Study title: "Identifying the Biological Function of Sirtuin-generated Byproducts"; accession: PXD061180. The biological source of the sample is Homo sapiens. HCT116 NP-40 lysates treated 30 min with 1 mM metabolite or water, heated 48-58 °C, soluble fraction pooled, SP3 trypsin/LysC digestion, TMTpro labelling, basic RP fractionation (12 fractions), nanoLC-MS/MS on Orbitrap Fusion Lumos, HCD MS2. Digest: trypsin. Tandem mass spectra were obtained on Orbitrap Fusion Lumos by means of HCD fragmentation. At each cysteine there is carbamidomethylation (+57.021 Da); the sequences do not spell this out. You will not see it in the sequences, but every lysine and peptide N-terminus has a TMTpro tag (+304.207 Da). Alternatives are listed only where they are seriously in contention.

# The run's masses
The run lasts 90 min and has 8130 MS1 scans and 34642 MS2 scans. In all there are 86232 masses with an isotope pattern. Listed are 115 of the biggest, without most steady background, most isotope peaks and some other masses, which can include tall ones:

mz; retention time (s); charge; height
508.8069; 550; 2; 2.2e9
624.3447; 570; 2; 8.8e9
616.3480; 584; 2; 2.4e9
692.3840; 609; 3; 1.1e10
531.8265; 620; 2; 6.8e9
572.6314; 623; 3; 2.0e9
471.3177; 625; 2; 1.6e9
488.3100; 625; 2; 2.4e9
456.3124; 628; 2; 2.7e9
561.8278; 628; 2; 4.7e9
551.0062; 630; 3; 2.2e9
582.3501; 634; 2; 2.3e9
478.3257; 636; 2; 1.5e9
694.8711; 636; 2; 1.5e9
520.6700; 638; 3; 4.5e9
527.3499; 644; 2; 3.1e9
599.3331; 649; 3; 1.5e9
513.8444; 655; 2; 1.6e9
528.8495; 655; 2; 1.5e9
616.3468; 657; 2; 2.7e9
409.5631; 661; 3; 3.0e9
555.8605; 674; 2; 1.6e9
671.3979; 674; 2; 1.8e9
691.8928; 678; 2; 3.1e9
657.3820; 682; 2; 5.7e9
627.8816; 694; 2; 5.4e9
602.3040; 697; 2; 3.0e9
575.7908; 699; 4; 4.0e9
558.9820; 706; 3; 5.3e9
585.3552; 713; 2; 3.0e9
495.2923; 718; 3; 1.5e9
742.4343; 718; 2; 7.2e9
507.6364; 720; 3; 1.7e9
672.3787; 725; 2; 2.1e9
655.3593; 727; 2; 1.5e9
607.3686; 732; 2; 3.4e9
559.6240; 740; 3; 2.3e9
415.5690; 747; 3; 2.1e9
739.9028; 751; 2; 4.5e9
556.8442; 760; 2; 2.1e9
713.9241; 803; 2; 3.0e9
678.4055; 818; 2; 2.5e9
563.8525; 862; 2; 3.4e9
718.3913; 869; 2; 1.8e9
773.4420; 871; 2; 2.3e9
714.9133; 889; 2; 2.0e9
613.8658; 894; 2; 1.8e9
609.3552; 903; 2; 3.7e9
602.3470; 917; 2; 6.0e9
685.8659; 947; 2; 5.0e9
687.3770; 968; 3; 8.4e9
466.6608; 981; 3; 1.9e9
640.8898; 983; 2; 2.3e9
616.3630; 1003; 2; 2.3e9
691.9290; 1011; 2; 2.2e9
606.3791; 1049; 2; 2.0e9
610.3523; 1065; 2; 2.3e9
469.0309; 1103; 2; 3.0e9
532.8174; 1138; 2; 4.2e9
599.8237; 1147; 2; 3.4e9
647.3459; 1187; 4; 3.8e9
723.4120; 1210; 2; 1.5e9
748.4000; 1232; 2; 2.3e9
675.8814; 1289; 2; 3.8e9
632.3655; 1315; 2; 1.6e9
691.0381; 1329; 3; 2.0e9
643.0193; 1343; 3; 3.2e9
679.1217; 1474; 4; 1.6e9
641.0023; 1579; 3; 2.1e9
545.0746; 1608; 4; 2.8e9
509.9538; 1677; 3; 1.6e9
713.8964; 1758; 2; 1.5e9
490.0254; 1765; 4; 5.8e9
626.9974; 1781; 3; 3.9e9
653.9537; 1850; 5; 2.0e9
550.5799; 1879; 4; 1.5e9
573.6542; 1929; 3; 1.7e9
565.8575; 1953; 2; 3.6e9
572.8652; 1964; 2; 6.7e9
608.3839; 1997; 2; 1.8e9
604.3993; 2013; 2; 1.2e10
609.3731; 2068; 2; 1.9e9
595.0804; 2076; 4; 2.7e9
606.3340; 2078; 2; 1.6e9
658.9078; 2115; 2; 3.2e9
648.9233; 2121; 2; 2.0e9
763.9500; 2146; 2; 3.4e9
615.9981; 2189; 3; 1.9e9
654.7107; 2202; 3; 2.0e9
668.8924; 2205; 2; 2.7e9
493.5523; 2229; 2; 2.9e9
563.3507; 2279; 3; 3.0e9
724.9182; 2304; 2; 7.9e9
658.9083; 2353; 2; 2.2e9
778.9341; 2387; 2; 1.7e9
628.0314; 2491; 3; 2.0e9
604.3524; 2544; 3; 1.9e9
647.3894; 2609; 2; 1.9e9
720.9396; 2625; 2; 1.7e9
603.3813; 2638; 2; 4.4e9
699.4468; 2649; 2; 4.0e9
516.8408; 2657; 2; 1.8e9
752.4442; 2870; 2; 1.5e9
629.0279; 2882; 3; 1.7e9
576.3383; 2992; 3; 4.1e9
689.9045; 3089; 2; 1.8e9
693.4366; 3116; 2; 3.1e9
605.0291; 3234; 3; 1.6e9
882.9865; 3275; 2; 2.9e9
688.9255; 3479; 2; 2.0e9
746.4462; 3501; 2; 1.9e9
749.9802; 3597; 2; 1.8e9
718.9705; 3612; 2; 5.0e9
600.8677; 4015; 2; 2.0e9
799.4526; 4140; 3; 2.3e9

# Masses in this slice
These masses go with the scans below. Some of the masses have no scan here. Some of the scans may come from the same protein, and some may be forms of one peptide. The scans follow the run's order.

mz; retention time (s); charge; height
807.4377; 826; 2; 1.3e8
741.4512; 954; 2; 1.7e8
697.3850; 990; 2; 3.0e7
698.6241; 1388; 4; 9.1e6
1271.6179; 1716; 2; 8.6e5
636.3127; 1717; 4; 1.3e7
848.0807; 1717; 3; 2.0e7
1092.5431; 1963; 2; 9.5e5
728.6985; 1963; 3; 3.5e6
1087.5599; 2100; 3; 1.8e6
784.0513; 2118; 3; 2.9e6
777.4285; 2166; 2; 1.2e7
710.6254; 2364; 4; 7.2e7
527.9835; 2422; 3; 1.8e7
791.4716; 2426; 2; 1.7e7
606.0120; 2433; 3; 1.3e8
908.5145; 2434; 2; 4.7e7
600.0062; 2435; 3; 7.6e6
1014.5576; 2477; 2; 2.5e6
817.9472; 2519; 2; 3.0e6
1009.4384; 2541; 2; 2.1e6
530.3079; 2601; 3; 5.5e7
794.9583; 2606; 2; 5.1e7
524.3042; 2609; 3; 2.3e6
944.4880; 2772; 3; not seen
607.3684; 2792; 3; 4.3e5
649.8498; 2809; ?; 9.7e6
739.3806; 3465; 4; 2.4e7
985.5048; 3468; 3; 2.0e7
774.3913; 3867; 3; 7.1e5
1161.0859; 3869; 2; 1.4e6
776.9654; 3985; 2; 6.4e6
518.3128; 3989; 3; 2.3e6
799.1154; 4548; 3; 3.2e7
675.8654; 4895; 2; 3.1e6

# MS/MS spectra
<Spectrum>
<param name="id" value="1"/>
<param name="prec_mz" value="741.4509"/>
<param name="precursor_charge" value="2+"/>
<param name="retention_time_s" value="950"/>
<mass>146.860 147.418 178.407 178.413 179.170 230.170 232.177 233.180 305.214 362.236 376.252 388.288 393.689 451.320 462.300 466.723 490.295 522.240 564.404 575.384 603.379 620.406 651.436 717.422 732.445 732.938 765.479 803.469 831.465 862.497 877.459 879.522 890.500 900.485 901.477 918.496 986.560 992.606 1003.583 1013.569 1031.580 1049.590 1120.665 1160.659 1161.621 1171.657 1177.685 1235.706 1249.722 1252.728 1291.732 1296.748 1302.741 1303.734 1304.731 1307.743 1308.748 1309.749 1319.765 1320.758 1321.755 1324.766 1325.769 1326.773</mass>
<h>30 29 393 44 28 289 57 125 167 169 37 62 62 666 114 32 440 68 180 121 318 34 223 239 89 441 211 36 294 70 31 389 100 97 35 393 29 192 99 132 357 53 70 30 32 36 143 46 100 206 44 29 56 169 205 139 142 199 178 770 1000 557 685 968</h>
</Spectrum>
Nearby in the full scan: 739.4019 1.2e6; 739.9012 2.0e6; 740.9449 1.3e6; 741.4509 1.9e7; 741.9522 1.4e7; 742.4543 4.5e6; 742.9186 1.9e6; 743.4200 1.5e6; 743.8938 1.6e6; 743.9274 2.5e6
Fragment matches: 451.32 = y1 | 732.94 = prec-NH3++ | 490.30 = b2 | 918.50 = b6 | 879.52 = y5 | 1031.58 = b7 | 603.38 = b3 | 831.47 = b5 | 717.42 = b4 | 651.44 = y3 | 765.48 = y4 | 992.61 = y6 | 564.40 = y2 | 362.24 = b1 | 305.21 = whole tag | 1013.57 = b7-H2O | 575.38 = a3 | 462.30 = a2 | 890.50 = a6 | 1003.58 = a7 | 900.49 = b6-H2O | 732.45 = prec-H2O++ | 862.50 = y5-NH3 | 1120.67 = y7 | 803.47 = a5 | 901.48 = b6-NH3
Ranked matches:
#1 GQINNSIK	0.99

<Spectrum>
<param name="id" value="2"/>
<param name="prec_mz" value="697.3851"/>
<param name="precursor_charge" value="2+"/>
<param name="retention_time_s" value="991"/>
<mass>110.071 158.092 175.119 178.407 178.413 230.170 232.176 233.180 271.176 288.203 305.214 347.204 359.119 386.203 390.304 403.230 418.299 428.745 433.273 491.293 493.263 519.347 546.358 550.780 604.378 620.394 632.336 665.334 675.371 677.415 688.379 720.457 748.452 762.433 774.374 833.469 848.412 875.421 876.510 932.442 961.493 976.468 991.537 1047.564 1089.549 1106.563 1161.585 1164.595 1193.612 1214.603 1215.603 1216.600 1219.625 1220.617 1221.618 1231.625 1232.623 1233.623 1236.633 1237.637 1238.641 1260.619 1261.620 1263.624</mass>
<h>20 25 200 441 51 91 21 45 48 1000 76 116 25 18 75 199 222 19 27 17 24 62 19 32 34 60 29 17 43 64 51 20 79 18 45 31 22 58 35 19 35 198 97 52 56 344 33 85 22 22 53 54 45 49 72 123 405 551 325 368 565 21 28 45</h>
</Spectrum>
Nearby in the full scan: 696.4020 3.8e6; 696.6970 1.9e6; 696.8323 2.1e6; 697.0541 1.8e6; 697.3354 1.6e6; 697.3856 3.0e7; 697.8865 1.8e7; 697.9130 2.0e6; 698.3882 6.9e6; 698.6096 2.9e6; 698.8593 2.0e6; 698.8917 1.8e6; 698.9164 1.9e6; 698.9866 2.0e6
Fragment matches: 288.20 = y2 | 1106.56 = b8 | 418.30 = b1 | 175.12 = y1 | 403.23 = y3 | 976.47 = y9 | 991.54 = b7 | 748.45 = b5 | 305.21 = whole tag | 390.30 = a1 | 677.42 = b4 | 519.35 = b2 | 620.39 = b3 | 875.42 = y8 | 688.38 = prec-H2O++ | 271.18 = y2-NH3 | 774.37 = y7 | 876.51 = b6 | 359.12 = int QDD | 158.09 = y1-NH3 | 720.46 = a5 | 386.20 = y3-NH3
Ranked matches:
#1 ITTGAQDDLR	0.99

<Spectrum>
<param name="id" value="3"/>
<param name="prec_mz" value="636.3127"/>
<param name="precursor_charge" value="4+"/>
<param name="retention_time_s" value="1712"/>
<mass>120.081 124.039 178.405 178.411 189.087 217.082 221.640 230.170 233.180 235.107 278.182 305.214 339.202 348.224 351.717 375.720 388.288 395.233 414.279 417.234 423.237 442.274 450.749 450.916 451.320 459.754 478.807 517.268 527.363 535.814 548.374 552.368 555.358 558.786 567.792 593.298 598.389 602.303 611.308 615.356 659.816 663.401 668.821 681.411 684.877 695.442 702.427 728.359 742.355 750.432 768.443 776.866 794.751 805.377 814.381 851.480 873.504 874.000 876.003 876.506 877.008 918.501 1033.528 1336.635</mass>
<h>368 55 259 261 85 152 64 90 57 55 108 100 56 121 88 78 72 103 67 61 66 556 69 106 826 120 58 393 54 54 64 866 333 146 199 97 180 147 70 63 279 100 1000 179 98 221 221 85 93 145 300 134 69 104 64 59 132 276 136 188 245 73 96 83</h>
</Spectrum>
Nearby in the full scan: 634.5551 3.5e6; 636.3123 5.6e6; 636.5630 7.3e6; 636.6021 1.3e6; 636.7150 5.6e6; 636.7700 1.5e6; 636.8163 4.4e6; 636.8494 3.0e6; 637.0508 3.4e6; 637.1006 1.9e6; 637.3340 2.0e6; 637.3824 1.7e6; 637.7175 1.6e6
Fragment matches: 668.82 = b9++ | 552.37 = y2 | 451.32 = y1 | 442.27 = b1 | 517.27 = b6++ | 120.08 = immonium F | 555.36 = b2 | 768.44 = y4 | 659.82 = b9-H2O++ | 702.43 = b3 | 567.79 = b7++ | 681.41 = y3 | 217.08 = int SE | 602.30 = b8-H2O++ | 558.79 = b7-H2O++ | 750.43 = y4-H2O | 776.87 = b11-H2O++ | 459.75 = b5++ | 278.18 = b2++ | 805.38 = b12-H2O++ | 395.23 = b4++ | 663.40 = y3-H2O | 305.21 = whole tag | 1033.53 = b6 | 742.36 = b10++ | 351.72 = b3++ | 189.09 = int TS | 1336.64 = b9 | 375.72 = y4-H2O++ | 918.50 = b5 | 611.31 = b8++ | 450.75 = b5-H2O++ | 414.28 = a1 | 221.64 = b1++ | 814.38 = b12++ | 851.48 = y5-CH4SO | 235.11 = int FS | 527.36 = a2
Ranked matches:
#1 HIFSEDTSDFSGM(+15.99)SETK	0.99

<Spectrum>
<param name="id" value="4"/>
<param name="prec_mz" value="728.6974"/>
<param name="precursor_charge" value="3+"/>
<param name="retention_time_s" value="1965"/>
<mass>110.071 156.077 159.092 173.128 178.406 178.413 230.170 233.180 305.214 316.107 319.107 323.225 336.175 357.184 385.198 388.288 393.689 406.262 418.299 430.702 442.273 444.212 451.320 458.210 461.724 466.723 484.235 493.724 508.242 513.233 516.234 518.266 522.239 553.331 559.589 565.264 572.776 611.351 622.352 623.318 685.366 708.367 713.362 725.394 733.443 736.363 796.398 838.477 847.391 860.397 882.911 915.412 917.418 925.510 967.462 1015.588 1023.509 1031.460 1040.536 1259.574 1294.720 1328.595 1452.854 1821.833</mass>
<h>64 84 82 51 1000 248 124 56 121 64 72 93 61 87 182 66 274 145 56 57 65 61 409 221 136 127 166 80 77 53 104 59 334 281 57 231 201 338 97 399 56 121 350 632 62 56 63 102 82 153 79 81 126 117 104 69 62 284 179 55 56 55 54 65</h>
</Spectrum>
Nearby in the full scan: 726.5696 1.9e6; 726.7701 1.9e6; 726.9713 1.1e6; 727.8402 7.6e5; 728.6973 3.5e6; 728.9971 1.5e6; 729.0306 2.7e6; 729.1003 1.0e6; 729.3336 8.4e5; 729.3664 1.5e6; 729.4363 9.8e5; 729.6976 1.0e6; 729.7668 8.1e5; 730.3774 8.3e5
Fragment matches: 725.39 = y3 | 451.32 = y1 | 713.36 = b3 | 611.35 = y2 | 1031.46 = b6 | 553.33 = b2 | 1040.54 = y6 | 860.40 = b4 | 406.26 = b1 | 917.42 = b5 | 708.37 = y3-NH3 | 305.21 = whole tag | 925.51 = y5 | 967.46 = b6-CH4SO | 838.48 = y4 | 319.11 = int M(+15.99)GN | 796.40 = b4-CH4SO | 1023.51 = y6-NH3 | 736.36 = y10++ | 685.37 = a3 | 1259.57 = b8 | 1328.60 = b9-H2O
Ranked matches:
#1 TFCM(+15.99)GNIDSINCK	0.99

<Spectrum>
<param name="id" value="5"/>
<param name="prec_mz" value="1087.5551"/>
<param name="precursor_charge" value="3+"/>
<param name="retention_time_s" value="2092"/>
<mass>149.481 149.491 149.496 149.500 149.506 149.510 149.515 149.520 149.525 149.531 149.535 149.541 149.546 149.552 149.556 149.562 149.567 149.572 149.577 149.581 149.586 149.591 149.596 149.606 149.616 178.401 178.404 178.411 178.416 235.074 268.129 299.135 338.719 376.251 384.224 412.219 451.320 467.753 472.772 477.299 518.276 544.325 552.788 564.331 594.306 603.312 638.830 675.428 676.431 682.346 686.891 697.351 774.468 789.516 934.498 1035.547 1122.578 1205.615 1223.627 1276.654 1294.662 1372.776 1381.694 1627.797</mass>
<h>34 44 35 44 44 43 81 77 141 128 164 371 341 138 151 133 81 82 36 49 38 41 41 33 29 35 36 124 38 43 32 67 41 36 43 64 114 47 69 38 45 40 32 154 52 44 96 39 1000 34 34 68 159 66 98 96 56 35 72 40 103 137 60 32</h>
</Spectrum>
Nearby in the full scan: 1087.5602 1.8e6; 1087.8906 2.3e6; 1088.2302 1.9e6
Fragment matches: 676.43 = y3 | 774.47 = b5 | 564.33 = b3 | 1372.78 = y10 | 451.32 = y1 | 1294.66 = b10 | 934.50 = b6 | 1035.55 = b7 | 1223.63 = b9 | 299.14 = int PSN | 789.52 = y4 | 412.22 = int PSNI | 1381.69 = b11 | 1122.58 = b8 | 235.07 = int SM(+15.99) | 338.72 = y3++ | 544.33 = y7++ | 1276.65 = b10-H2O | 477.30 = b2 | 376.25 = b1 | 1205.62 = b9-H2O | 686.89 = y10++ | 1627.80 = b13
Ranked matches:
#1 ATSPLCTSTASM(+15.99)VSSSPSTPSNIPQK	0.99

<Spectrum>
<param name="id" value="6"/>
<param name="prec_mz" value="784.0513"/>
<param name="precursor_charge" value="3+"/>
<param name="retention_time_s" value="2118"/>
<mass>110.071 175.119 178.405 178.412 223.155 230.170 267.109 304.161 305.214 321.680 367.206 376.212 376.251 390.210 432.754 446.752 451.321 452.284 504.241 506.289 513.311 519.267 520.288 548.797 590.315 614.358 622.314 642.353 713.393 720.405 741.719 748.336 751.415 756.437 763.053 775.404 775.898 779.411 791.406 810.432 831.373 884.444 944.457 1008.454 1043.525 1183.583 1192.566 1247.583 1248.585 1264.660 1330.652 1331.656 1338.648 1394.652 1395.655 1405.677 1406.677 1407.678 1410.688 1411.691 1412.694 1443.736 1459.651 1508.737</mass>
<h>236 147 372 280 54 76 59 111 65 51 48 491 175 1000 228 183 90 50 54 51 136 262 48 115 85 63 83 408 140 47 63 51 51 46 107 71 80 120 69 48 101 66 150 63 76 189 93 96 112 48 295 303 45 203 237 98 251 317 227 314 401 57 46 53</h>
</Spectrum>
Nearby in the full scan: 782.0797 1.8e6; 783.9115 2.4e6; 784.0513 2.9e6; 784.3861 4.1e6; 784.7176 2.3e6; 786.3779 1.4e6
Fragment matches: 390.21 = b4++ | 642.35 = b3 | 519.27 = y4 | 1395.66 = y12-CH4SO M+1 | 110.07 = immonium H | 1394.65 = y12-CH4SO | 446.75 = b5++ | 376.25 = b1 | 944.46 = y8-CH4SO | 175.12 = y1 | 513.31 = b2 | 779.41 = b4 | 548.80 = b7++ | 1248.59 = y11-CH4SO M+1 | 831.37 = y7-CH4SO | 1247.58 = y11-CH4SO | 622.31 = b8++ | 1043.53 = y9-CH4SO | 305.21 = whole tag | 614.36 = a3 | 1008.45 = y8 | 321.68 = b3++ | 748.34 = y6 | 751.42 = a4 | 520.29 = b6++
Ranked matches:
#1 AHEHIFGM(+15.99)VLM(+15.99)NDWSAR	0.99

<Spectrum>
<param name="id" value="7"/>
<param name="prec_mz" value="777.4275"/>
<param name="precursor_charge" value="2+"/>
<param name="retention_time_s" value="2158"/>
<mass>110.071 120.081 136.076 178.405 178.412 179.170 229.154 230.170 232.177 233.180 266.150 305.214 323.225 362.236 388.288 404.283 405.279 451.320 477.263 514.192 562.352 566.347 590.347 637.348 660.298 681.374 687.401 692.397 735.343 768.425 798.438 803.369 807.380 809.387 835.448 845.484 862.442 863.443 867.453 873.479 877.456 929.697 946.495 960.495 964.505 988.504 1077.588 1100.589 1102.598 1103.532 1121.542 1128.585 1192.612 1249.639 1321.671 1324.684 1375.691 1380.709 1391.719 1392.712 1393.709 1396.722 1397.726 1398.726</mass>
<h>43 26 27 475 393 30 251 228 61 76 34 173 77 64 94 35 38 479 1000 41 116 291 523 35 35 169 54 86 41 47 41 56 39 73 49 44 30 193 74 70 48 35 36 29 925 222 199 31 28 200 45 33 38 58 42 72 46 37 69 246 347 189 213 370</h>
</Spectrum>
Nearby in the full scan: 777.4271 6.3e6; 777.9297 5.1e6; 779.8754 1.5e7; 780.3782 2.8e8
Fragment matches: 477.26 = b2 | 964.51 = y5 | 590.35 = b3 | 451.32 = y1 | 566.35 = y2 | 988.50 = b6 | 1103.53 = b7 | 1077.59 = y6 | 305.21 = whole tag | 681.37 = y3 | 562.35 = a3 | 867.45 = y4 | 873.48 = b5 | 362.24 = b1 | 687.40 = b4 | 768.43 = prec-H2O++ | 845.48 = a5 | 514.19 = int PWDD | 1192.61 = y7 | 946.50 = y5-H2O
Ranked matches:
#1 GDIPWDDK	0.99

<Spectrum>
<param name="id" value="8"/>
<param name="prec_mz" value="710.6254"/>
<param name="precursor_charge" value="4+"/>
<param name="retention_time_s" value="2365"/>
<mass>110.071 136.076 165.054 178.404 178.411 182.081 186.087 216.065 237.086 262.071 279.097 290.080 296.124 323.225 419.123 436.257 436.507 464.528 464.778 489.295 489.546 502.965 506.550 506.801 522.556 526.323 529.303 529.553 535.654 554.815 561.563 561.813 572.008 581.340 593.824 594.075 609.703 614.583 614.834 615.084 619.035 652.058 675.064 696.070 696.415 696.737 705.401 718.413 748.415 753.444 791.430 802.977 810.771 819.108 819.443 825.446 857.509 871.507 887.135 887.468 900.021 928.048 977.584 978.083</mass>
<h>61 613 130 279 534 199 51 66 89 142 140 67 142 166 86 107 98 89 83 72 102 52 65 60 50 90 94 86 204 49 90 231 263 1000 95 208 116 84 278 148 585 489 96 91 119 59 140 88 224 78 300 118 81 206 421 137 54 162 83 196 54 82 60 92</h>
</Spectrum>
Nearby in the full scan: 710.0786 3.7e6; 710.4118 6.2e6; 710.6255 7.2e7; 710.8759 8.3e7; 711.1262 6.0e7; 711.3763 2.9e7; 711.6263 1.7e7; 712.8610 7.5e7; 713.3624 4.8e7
Fragment matches: none made
Ranked matches: none found

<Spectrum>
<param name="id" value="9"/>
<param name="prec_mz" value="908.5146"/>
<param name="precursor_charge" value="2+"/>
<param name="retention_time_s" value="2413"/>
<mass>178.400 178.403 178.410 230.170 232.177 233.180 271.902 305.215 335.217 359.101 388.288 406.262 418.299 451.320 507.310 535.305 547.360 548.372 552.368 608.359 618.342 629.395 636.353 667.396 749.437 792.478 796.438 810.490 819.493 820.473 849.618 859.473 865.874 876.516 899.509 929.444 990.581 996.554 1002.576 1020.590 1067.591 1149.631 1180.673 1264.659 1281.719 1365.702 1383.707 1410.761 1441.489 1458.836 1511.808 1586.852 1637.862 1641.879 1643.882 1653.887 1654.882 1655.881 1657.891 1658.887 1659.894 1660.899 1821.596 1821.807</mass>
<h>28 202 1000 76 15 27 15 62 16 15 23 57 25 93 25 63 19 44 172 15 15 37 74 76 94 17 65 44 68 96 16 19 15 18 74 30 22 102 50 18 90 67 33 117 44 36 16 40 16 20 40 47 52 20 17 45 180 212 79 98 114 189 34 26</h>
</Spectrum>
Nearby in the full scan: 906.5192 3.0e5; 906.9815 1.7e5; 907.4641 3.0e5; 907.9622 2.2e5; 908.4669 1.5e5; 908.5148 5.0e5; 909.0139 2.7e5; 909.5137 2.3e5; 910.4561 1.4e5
Fragment matches: 552.37 = y2 | 1264.66 = b9 | 996.55 = y6 | 820.47 = b5 | 749.44 = b4 | 451.32 = y1 | 1067.59 = y7 | 667.40 = y3 | 899.51 = prec-H2O++ | 636.35 = b3 | 1149.63 = b8 | 796.44 = y4 | 535.31 = b2 | 305.22 = whole tag | 406.26 = b1 | 1002.58 = b7-H2O | 1281.72 = y9 | 1410.76 = y10 | 1365.70 = b10 | 1180.67 = y8 | 507.31 = a2 | 1020.59 = b7 | 792.48 = a5 | 608.36 = a3 | 618.34 = b3-H2O
Ranked matches:
#1 TETLASLEDTK	0.99

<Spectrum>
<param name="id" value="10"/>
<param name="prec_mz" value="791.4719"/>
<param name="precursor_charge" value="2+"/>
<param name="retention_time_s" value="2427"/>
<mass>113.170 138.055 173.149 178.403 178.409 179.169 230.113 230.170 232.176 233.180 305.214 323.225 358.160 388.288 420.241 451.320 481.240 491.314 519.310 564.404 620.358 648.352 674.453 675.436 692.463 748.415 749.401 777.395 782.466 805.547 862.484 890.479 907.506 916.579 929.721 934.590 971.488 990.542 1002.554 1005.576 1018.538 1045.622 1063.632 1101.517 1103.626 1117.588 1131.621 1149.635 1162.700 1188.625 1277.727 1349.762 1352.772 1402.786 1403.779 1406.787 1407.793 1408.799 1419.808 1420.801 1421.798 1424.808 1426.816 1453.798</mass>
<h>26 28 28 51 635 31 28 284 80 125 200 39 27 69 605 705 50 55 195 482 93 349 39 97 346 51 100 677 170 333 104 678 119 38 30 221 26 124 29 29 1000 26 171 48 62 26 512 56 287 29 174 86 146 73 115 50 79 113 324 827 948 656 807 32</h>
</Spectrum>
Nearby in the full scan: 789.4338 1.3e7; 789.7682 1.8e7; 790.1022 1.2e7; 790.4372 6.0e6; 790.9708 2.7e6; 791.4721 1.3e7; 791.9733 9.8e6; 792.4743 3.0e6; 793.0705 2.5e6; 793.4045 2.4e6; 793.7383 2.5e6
Fragment matches: 1018.54 = b6 | 451.32 = y1 | 890.48 = b5 | 777.40 = b4 | 420.24 = b1 | 1131.62 = b7 | 564.40 = y2 | 648.35 = b3 | 692.46 = y3 | 805.55 = y4 | 1162.70 = y7 | 934.59 = y5 | 305.21 = whole tag | 519.31 = b2 | 1063.63 = y6 | 782.47 = prec-H2O++ | 990.54 = a6 | 862.48 = a5 | 749.40 = a4 | 675.44 = y3-NH3 | 620.36 = a3 | 1103.63 = a7 | 491.31 = a2 | 674.45 = y3-H2O | 916.58 = y5-H2O | 358.16 = int VEE | 1045.62 = y6-H2O
Ranked matches:
#1 DVEELQLK	0.99

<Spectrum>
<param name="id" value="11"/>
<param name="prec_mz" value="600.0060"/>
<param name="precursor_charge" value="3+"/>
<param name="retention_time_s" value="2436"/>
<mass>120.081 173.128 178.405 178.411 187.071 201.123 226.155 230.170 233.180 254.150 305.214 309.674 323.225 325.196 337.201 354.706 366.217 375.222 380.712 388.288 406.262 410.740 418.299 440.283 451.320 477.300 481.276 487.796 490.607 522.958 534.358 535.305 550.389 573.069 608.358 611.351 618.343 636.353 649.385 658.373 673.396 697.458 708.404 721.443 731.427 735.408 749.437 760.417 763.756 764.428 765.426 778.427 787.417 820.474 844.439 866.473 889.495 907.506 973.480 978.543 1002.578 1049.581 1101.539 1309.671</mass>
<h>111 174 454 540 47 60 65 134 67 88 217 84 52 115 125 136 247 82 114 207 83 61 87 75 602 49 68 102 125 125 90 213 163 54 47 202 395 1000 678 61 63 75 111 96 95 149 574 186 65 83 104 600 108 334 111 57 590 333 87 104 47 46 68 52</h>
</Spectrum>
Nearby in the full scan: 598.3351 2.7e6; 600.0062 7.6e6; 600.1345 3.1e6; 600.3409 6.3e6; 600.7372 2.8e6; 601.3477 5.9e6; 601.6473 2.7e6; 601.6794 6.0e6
Relative to scan 9, the neutral mass is about 18.02 Da lighter. The peaks in common include scan 9's b1, b2, b3, b4, b5 and y1. Moved by the same mass: scan 9's y2 to 534.36, y3 to 649.39, y4 to 778.43, y6 to 978.54, y7 to 1049.58.
Fragment matches: 636.35 = b3 | 649.39 = y3 | 451.32 = y1 | 778.43 = y4 | 889.50 = b6-H2O | 749.44 = b4 | 618.34 = b3-H2O | 820.47 = b5 | 907.51 = b6 | 305.21 = whole tag | 535.31 = b2 | 760.42 = y4-H2O | 173.13 = int SL-CO | 325.20 = y3++ | 380.71 = y4-H2O++ | 978.54 = y6 | 721.44 = a4 | 731.43 = b4-H2O | 534.36 = y2 | 406.26 = b1 | 201.12 = int SL | 1002.58 = b7-H2O | 608.36 = a3 | 1049.58 = y7
Ranked matches:
#1 TETLASLEDT(-18.01)K	0.70
#2 TETLASLED(-18.01)TK	0.20
The peaks do not settle the modification site.

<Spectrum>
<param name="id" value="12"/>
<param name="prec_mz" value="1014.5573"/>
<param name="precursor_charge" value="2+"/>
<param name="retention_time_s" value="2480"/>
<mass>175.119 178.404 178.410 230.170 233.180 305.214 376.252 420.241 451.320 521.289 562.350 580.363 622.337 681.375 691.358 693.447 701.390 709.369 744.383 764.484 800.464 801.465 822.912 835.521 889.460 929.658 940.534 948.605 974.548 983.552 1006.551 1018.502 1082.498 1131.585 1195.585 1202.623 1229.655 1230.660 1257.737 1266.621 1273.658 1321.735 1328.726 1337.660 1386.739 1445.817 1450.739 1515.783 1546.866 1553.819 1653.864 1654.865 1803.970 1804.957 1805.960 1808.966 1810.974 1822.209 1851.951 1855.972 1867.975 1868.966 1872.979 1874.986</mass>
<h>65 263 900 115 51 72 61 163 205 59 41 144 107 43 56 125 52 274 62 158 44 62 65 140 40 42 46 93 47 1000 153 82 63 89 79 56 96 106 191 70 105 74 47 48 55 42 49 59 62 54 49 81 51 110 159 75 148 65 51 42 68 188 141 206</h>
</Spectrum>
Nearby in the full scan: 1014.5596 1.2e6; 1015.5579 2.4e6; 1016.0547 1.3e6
Fragment matches: 305.21 = whole tag | 175.12 = y1 | 376.25 = b1 | 701.39 = b4 | 800.46 = b5
Ranked matches:
#1 ATSHVGEIEQELALAR	0.65
#2 other	0.35

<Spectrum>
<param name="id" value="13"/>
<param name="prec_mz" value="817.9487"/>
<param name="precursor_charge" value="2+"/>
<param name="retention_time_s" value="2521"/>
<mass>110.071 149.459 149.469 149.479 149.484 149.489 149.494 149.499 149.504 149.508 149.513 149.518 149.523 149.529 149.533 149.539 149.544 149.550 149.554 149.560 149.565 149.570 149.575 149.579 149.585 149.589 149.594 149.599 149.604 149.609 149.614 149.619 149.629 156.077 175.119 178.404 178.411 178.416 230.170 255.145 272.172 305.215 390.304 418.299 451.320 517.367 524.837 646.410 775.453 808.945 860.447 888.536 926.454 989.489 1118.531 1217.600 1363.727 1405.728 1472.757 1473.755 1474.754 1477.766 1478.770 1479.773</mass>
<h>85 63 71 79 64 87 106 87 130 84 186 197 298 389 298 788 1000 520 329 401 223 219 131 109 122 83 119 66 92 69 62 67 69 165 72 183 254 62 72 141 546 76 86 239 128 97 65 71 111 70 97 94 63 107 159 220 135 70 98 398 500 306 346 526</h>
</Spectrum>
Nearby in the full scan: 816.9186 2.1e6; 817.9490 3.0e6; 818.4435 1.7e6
Fragment matches: 272.17 = y2 | 418.30 = b1 | 1217.60 = y11 | 1118.53 = y10 | 255.15 = y2-NH3 | 1363.73 = b10 | 775.45 = b4 | 989.49 = y9 | 517.37 = b2 | 860.45 = y8 | 888.54 = b5 | 390.30 = a1 | 305.22 = whole tag | 175.12 = y1 | 646.41 = b3 | 808.95 = prec-H2O++
Ranked matches:
#1 LVEELTTSGEPR	0.99

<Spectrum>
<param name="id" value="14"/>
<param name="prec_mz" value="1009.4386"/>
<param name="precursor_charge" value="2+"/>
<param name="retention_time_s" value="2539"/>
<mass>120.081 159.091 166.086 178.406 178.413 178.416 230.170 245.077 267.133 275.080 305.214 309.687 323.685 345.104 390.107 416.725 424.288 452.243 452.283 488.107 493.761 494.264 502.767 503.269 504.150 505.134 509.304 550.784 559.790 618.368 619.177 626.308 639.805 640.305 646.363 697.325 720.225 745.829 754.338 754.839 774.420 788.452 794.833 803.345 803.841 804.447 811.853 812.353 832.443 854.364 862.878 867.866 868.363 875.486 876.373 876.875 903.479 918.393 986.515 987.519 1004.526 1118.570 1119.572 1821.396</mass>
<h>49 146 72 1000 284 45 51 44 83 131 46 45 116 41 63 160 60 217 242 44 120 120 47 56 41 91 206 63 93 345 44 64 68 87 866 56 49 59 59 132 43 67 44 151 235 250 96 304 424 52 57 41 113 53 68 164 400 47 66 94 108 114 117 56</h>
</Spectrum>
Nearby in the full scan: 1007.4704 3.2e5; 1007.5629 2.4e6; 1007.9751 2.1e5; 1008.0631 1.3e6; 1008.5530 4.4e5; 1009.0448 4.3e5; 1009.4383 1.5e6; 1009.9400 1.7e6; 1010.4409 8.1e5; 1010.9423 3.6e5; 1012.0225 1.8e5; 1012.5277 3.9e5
Fragment matches: 646.36 = b3 | 832.44 = b4 | 903.48 = b5 | 618.37 = a3 | 804.45 = a4 | 452.28 = b1 | 803.84 = b11-NH3++ M+1 | 509.30 = b2 | 803.35 = b11-NH3++ | 159.09 = immonium W | 275.08 = int NC | 1119.57 = b7 M+1 | 1118.57 = b7 | 1004.53 = b6 | 811.85 = b11++ | 559.79 = b7++ | 505.13 = int CNDD | 640.31 = b8++ M+1 | 267.13 = y2 | 166.09 = y1 | 639.81 = b8++ | 876.37 = b12++ | 986.52 = b6-H2O | 390.11 = int CND | 550.78 = b7-H2O++ | 424.29 = a1 | 745.83 = b10-NH3++ | 754.34 = b10++ | 875.49 = a5 | 120.08 = immonium F | 305.21 = whole tag | 245.08 = int DE | 867.87 = b12-NH3++ | 345.10 = int NDD | 504.15 = int NCND
Ranked matches:
#1 FGHWATNCNDDETF	0.99

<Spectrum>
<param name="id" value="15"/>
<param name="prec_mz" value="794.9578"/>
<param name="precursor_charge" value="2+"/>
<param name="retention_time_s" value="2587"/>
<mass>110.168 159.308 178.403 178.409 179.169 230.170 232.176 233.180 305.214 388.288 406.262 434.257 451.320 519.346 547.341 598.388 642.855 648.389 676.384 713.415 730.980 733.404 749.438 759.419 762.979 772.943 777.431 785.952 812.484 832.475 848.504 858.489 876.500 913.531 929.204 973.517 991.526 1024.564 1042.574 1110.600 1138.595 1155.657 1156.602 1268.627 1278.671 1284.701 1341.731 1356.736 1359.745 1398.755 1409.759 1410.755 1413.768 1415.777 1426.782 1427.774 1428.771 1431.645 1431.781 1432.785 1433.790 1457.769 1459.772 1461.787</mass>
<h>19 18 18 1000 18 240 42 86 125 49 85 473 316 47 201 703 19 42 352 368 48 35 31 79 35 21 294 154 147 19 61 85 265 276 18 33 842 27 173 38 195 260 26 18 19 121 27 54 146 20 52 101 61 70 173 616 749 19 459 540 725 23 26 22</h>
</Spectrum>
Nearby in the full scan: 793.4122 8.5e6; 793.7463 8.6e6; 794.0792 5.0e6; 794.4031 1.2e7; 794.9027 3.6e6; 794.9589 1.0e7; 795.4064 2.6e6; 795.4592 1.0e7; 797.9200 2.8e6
Fragment matches: 991.53 = b6 | 598.39 = y2 | 434.26 = b1 | 713.42 = y3 | 676.38 = b3 | 451.32 = y1 | 777.43 = b4 | 913.53 = y5 | 876.50 = b5 | 1155.66 = y7 | 547.34 = b2 | 1138.60 = b7 | 1042.57 = y6 | 785.95 = prec-H2O++ | 812.48 = y4 | 305.21 = whole tag | 406.26 = a1 | 858.49 = b5-H2O | 759.42 = b4-H2O | 848.50 = a5 | 519.35 = a2 | 648.39 = a3 | 1110.60 = a7 | 973.52 = b6-H2O | 749.44 = a4 | 1024.56 = y6-H2O
Ranked matches:
#1 ELETVDFK	0.99

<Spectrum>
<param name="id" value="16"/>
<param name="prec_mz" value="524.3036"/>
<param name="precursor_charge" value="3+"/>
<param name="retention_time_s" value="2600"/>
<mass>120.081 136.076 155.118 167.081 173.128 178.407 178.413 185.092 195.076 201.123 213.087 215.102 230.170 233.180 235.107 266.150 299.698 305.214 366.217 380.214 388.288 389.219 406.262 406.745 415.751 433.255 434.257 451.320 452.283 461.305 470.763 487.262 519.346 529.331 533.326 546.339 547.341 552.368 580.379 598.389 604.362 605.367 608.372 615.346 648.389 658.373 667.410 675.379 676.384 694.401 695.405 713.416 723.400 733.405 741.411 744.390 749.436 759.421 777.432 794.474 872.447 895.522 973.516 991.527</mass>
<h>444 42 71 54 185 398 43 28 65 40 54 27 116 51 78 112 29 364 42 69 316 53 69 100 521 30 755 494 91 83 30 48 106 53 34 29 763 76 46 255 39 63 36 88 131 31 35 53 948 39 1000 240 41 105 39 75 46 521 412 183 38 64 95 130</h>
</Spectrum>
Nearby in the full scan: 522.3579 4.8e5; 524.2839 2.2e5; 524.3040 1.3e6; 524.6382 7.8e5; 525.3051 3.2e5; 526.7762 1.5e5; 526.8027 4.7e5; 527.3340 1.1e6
Against scan 15, this peptide measures about 18.01 Da lighter. The peaks in common include that scan's b1, b2, b3, b4, y1 and y2. Shifted by that mass: that scan's b6 to 973.52, y3 to 695.41, y4 to 794.47, y5 to 895.52.
Fragment matches: 695.41 = y3 | 676.38 = b3 | 547.34 = b2 | 434.26 = b1 | 759.42 = b4-H2O | 451.32 = y1 | 120.08 = immonium F | 777.43 = b4 | 305.21 = whole tag | 598.39 = y2 | 173.13 = int TV-CO | 794.47 = y4 | 648.39 = a3 | 519.35 = a2 | 973.52 = b6 | 406.26 = a1 | 895.52 = y5 | 529.33 = b2-H2O | 580.38 = y2-H2O | 749.44 = a4 | 201.12 = int TV | 658.37 = b3-H2O | 299.70 = y2++
Ranked matches:
#1 ELETVD(-18.01)FK	0.80
#2 ELET(-18.01)VDFK	0.05
#3 other	0.15
The peaks do not settle the modification site.

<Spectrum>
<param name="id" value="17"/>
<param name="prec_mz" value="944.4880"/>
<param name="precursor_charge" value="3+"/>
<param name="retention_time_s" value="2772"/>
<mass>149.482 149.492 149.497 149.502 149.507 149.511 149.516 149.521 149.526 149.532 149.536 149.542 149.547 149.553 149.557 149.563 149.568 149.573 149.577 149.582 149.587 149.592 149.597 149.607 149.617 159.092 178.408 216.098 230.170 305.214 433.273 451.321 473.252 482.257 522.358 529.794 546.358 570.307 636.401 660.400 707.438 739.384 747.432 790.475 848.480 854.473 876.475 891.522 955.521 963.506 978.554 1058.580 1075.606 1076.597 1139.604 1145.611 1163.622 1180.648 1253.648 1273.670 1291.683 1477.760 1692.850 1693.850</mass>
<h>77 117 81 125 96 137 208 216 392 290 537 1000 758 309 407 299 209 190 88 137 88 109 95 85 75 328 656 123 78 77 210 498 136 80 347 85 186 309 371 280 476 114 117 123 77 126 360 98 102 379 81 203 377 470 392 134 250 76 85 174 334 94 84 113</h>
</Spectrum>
Fragment matches: 451.32 = y1 | 707.44 = y4 | 1076.60 = b7 | 1139.60 = y8 | 963.51 = b6 | 1075.61 = y8-CH4SO | 636.40 = y3 | 876.48 = b5 | 522.36 = y2 | 1291.68 = b9 | 159.09 = immonium W | 570.31 = y8++ | 660.40 = b3 | 1163.62 = b8 | 433.27 = b1 | 1058.58 = b7-H2O | 546.36 = b2 | 1273.67 = b9-H2O | 1145.61 = b8-H2O | 854.47 = y5 | 790.48 = y5-CH4SO | 216.10 = int SQ | 747.43 = b4 | 1693.85 = b12 M+1 | 955.52 = y6 | 891.52 = y6-CH4SO | 1477.76 = b10 | 1253.65 = y9 | 1692.85 = b12 | 978.55 = y7-CH4SO | 305.21 = whole tag | 848.48 = a5
Ranked matches:
#1 QLNSESLSQWTNPSTM(+15.99)ANAK	0.99

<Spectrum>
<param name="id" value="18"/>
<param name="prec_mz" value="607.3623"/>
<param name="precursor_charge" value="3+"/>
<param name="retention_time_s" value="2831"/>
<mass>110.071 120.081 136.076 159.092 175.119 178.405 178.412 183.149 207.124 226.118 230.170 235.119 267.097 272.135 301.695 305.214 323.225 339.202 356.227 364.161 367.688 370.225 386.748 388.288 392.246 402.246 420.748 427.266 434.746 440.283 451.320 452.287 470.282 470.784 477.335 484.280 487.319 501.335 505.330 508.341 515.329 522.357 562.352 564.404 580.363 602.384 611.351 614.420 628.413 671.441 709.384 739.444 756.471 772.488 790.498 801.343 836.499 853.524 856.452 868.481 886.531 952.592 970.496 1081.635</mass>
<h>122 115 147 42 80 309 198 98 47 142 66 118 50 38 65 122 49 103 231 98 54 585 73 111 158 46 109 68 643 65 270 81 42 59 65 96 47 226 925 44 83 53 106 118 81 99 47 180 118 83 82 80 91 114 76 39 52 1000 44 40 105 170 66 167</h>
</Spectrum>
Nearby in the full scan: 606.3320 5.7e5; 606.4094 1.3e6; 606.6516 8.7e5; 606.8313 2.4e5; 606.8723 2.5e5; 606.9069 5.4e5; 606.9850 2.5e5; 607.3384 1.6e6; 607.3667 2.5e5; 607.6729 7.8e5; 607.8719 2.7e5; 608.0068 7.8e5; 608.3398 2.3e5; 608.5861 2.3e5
Fragment matches: 853.52 = y7 | 505.33 = b2 | 434.75 = b5++ | 370.23 = b4++ | 952.59 = y8 | 1081.64 = y9 | 392.25 = b1 | 226.12 = int PQ | 110.07 = immonium H | 305.21 = whole tag | 235.12 = int PH | 628.41 = y5 | 339.20 = int PQI | 602.38 = b3 | 364.16 = int PHE | 484.28 = b6++ | 756.47 = y6 | 515.33 = y4 | 452.29 = int PQIL | 175.12 = y1 | 739.44 = b4 | 427.27 = y7++ | 477.34 = a2 | 836.50 = y7-NH3 | 207.12 = int PH-CO | 487.32 = b2-H2O | 402.25 = y3 | 868.48 = b5 | 272.14 = y2-NH3
Ranked matches:
#1 SIPHEVPQILINR	0.99

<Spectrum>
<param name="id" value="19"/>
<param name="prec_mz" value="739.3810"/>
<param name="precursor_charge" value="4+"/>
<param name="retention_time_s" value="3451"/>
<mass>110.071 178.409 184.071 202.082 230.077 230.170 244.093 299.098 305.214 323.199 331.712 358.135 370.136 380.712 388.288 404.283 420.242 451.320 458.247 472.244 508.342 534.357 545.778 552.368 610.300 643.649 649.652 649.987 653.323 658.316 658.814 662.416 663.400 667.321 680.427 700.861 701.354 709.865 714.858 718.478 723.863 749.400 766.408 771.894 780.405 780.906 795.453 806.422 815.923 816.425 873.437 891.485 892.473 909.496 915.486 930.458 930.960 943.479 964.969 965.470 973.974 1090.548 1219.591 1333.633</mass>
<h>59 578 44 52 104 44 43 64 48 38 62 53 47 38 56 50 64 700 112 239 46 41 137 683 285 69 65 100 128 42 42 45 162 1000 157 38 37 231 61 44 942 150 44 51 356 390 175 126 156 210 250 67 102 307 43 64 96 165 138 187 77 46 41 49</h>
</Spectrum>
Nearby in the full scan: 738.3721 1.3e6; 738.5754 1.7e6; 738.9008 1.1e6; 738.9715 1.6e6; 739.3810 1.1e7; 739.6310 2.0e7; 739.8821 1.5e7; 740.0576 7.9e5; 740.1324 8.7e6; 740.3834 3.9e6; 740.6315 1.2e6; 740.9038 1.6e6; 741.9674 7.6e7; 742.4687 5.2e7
Fragment matches: 667.32 = b9++ | 723.86 = b10++ | 451.32 = y1 | 552.37 = y2 | 780.91 = b11++ M+1 | 780.41 = b11++ | 909.50 = y5 | 610.30 = b8++ | 873.44 = b13++ | 472.24 = b6++ | 816.43 = b12++ M+1 | 965.47 = b15-NH3++ | 795.45 = y4 | 943.48 = b6 | 663.40 = y3-NH3 | 680.43 = y3 | 815.92 = b12++ | 749.40 = b4 | 964.97 = b15-H2O++ | 545.78 = b7++ | 806.42 = b5 | 230.08 = int DN | 892.47 = y5-NH3 | 930.96 = b14++ M+1 | 973.97 = b15++ | 891.49 = y5-H2O | 420.24 = b1 | 930.46 = b14++ | 331.71 = y3-H2O++ | 714.86 = b10-H2O++ | 110.07 = immonium H | 358.14 = int NDQ | 202.08 = int NS | 771.89 = b11-NH3++ | 1333.63 = b9 | 305.21 = whole tag | 1090.55 = b7 | 662.42 = y3-H2O | 184.07 = int NS-H2O | 915.49 = a6 | 244.09 = int EN | 658.81 = b9-NH3++ | 658.32 = b9-H2O++ | 534.36 = y2-H2O | 1219.59 = b8
Ranked matches:
#1 DLTDGHFENILADNSVNDQTK	0.99

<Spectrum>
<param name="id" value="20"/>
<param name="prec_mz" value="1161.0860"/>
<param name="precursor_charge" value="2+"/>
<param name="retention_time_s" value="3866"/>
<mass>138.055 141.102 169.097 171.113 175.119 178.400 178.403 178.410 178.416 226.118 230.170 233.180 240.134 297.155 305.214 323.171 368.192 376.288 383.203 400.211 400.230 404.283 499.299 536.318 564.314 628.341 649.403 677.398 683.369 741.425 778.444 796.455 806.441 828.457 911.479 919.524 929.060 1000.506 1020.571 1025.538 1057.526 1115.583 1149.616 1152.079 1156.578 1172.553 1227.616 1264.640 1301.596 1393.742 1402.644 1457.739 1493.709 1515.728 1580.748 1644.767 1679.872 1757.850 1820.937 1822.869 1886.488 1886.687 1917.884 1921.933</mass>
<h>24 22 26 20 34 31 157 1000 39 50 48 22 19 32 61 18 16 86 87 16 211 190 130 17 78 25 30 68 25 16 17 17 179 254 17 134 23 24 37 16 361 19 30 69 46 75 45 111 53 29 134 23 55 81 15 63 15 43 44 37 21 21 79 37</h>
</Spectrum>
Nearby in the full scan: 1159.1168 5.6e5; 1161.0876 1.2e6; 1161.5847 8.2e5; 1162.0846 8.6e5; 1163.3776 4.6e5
Fragment matches: 1057.53 = y11 | 828.46 = y8 | 400.23 = y4 | 404.28 = b1 | 806.44 = b4 | 919.52 = b5 | 1402.64 = y14 | 499.30 = y5 | 1264.64 = b8 | 383.20 = y4-NH3 | 376.29 = a1 | 1515.73 = y15 | 1917.88 = y18 | 564.31 = b2 | 1172.55 = y12 | 1152.08 = prec-H2O++ | 677.40 = b3 | 1644.77 = y16 | 305.21 = whole tag | 1493.71 = b11 | 1301.60 = y13 | 226.12 = int PGA | 1757.85 = y17 | 1921.93 = b15 | 1822.87 = b14 | 1020.57 = b6 | 175.12 = y1 | 1149.62 = b7 | 649.40 = a3 | 628.34 = y6 | 1000.51 = y10 | 536.32 = a2 | 778.44 = a4 | 741.43 = y7 | 1580.75 = b12
Ranked matches:
#1 VCLEITEDGGDSIEVPGAR	0.99

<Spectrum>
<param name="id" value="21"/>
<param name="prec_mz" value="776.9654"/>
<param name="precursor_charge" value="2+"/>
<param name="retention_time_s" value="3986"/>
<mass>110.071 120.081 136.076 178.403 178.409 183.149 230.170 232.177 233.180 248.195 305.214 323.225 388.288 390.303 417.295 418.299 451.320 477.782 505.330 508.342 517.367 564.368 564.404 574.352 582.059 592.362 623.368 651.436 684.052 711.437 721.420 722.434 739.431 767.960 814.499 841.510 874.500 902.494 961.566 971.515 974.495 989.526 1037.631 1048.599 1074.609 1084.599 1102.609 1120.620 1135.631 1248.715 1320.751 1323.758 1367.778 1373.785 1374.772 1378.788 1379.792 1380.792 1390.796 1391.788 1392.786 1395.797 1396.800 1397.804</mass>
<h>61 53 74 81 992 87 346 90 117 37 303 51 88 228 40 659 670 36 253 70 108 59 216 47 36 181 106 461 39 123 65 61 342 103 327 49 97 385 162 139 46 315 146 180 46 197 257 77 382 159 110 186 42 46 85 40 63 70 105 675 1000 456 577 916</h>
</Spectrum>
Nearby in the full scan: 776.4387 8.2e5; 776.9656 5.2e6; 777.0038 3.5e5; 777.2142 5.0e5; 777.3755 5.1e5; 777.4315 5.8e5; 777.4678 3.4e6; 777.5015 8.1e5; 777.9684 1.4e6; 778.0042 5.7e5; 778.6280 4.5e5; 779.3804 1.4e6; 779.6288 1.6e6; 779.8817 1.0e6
Fragment matches: 451.32 = y1 | 418.30 = b1 | 651.44 = y3 | 902.49 = b5 | 1135.63 = y7 | 739.43 = b4 | 814.50 = y4 | 989.53 = b6 | 305.21 = whole tag | 1102.61 = b7 | 505.33 = b2 | 390.30 = a1 | 564.40 = y2 | 1084.60 = b7-H2O | 592.36 = b3 | 1048.60 = y6 | 961.57 = y5 | 971.52 = b6-H2O | 711.44 = a4 | 767.96 = prec-H2O++ | 874.50 = a5 | 136.08 = immonium Y | 721.42 = b4-H2O | 564.37 = a3 | 120.08 = immonium F | 574.35 = b3-H2O | 1074.61 = a7
Ranked matches:
#1 LSSFYSLK	0.99

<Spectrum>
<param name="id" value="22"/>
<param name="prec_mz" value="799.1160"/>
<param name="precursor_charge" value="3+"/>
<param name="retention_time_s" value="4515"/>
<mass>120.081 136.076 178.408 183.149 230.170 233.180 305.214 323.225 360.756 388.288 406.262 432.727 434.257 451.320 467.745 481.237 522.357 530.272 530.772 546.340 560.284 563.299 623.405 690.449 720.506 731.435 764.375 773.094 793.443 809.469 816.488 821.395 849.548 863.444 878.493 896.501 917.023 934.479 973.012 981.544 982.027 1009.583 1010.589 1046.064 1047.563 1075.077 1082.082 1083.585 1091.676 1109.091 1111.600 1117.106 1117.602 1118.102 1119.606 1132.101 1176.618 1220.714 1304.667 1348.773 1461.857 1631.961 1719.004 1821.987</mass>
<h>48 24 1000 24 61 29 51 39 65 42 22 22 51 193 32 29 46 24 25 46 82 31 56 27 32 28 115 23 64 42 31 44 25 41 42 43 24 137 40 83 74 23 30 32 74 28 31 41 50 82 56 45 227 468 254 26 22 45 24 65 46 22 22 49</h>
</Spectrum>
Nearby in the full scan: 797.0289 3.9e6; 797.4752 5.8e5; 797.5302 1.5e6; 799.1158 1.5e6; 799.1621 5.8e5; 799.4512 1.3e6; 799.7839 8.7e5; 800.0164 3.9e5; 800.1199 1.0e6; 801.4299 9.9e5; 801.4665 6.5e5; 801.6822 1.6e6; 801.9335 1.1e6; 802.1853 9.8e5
Fragment matches: 451.32 = y1 | 934.48 = b6 | 764.38 = b4 | 981.54 = y14++ | 1047.56 = b7 | 360.76 = y3++ | 1348.77 = y8 | 793.44 = prec-NH3+++ | 434.26 = b1 | 305.21 = whole tag | 1091.68 = y6 | 546.34 = y6++ | 1461.86 = y9 | 1220.71 = y7 | 821.40 = b5 | 973.01 = b14++ | 720.51 = y3 | 563.30 = b2 | 816.49 = y11++ | 731.44 = y9++ | 849.55 = y4 | 1304.67 = b9 | 917.02 = y13++ | 1631.96 = y11 | 406.26 = a1 | 1719.00 = y12
Ranked matches:
#1 EENSGLLQELEELRK	0.99

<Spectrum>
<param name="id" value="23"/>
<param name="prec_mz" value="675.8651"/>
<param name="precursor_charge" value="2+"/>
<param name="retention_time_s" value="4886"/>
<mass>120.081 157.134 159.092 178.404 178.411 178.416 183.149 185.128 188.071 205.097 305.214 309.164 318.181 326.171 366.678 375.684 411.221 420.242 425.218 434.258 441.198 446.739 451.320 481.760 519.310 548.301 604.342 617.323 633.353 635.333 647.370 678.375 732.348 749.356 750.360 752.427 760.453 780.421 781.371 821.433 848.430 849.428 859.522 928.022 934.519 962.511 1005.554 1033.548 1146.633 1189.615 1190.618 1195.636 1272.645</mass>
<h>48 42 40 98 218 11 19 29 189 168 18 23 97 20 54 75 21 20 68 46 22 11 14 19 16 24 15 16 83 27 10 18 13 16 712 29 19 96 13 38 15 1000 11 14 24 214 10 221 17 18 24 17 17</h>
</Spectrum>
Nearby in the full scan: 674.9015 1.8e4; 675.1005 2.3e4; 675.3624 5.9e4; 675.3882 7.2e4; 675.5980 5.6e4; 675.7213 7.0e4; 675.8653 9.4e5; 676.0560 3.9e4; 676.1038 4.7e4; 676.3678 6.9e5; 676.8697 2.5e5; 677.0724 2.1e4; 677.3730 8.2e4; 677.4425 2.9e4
Fragment matches: 849.43 = b5 | 750.36 = b4 | 1033.55 = b7 | 962.51 = b6 | 205.10 = y1 | 318.18 = y2 | 434.26 = b1 | 157.13 = int IA-CO | 159.09 = immonium W | 821.43 = a5 | 185.13 = int IA | 635.33 = b3 | 548.30 = b2 | 934.52 = a6 | 305.21 = whole tag | 1146.63 = b8 | 617.32 = b3-H2O | 732.35 = b4-H2O | 1005.55 = a7
Ranked matches:
#1 ENSDVIALW	0.99

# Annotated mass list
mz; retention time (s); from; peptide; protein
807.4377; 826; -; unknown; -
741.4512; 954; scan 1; GQINNSIK; SERPINB5
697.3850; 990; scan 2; ITTGAQDDLR; AFG3L2
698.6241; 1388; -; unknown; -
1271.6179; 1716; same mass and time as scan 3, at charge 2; HIFSEDTSDFSGM(+15.99)SETK; SERPINB5
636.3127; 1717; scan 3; HIFSEDTSDFSGM(+15.99)SETK; SERPINB5
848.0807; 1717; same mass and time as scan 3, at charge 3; HIFSEDTSDFSGM(+15.99)SETK; SERPINB5
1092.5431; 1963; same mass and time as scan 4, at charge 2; TFCM(+15.99)GNIDSINCK; SERPINB5
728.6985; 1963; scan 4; TFCM(+15.99)GNIDSINCK; SERPINB5
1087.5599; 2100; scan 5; ATSPLCTSTASM(+15.99)VSSSPSTPSNIPQK; CLIP1
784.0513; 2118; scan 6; AHEHIFGM(+15.99)VLM(+15.99)NDWSAR; FAH
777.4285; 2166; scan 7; GDIPWDDK; AFG3L2
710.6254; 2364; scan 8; unknown; -
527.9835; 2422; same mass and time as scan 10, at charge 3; DVEELQLK; CLIP1
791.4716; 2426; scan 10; DVEELQLK; CLIP1
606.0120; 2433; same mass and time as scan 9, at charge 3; TETLASLEDTK; CLIP1
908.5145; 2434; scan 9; TETLASLEDTK; CLIP1
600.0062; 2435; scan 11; TETLASLEDT(-18.01)K (site uncertain); CLIP1
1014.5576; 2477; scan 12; ATSHVGEIEQELALAR (uncertain); CLIP1, if the peptide is right
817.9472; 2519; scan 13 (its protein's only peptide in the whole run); LVEELTTSGEPR; UVSSA (rests on one peptide)
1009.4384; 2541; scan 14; FGHWATNCNDDETF; CLIP1
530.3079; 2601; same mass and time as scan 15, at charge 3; ELETVDFK; SERPINB5
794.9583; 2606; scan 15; ELETVDFK; SERPINB5
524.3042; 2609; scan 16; ELETVD(-18.01)FK (site uncertain); SERPINB5
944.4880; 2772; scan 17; QLNSESLSQWTNPSTM(+15.99)ANAK; SERPINB5
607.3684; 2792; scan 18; SIPHEVPQILINR; SIRT1
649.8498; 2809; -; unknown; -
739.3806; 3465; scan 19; DLTDGHFENILADNSVNDQTK; SERPINB5
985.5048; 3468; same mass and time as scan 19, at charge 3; DLTDGHFENILADNSVNDQTK; SERPINB5
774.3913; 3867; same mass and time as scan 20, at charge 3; VCLEITEDGGDSIEVPGAR; SERPINB5
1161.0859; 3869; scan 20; VCLEITEDGGDSIEVPGAR; SERPINB5
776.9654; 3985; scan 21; LSSFYSLK; SERPINB5
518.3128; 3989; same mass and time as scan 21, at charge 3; LSSFYSLK; SERPINB5
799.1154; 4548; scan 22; EENSGLLQELEELRK; CLIP1
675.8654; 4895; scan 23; ENSDVIALW; CLIP1

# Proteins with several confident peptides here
- Scans 1, 3, 4, 15, 16, 17, 19, 20 and 21: 8 peptides of Serpin B5 (SERPINB5, P36952). These scans cover residues 80-87, 115-122, 130-158, 203-215, 249-268, 295-311 and 322-340 of its 375 residues.
- Scans 2 and 7: 2 peptides of Mitochondrial inner membrane m-AAA protease component AFG3L2 (AFG3L2, Q9Y4W6). These scans cover residues 134-141 and 642-651 of its 797 residues.
- Scans 5, 9, 10, 11, 14, 22 and 23: 6 peptides of CAP-Gly domain-containing linker protein 1 (CLIP1, P30622). These scans cover residues 145-170, 615-623, 957-964, 1063-1077, 1103-1113 and 1425-1438 of its 1438 residues. Scan 12 may belong here too.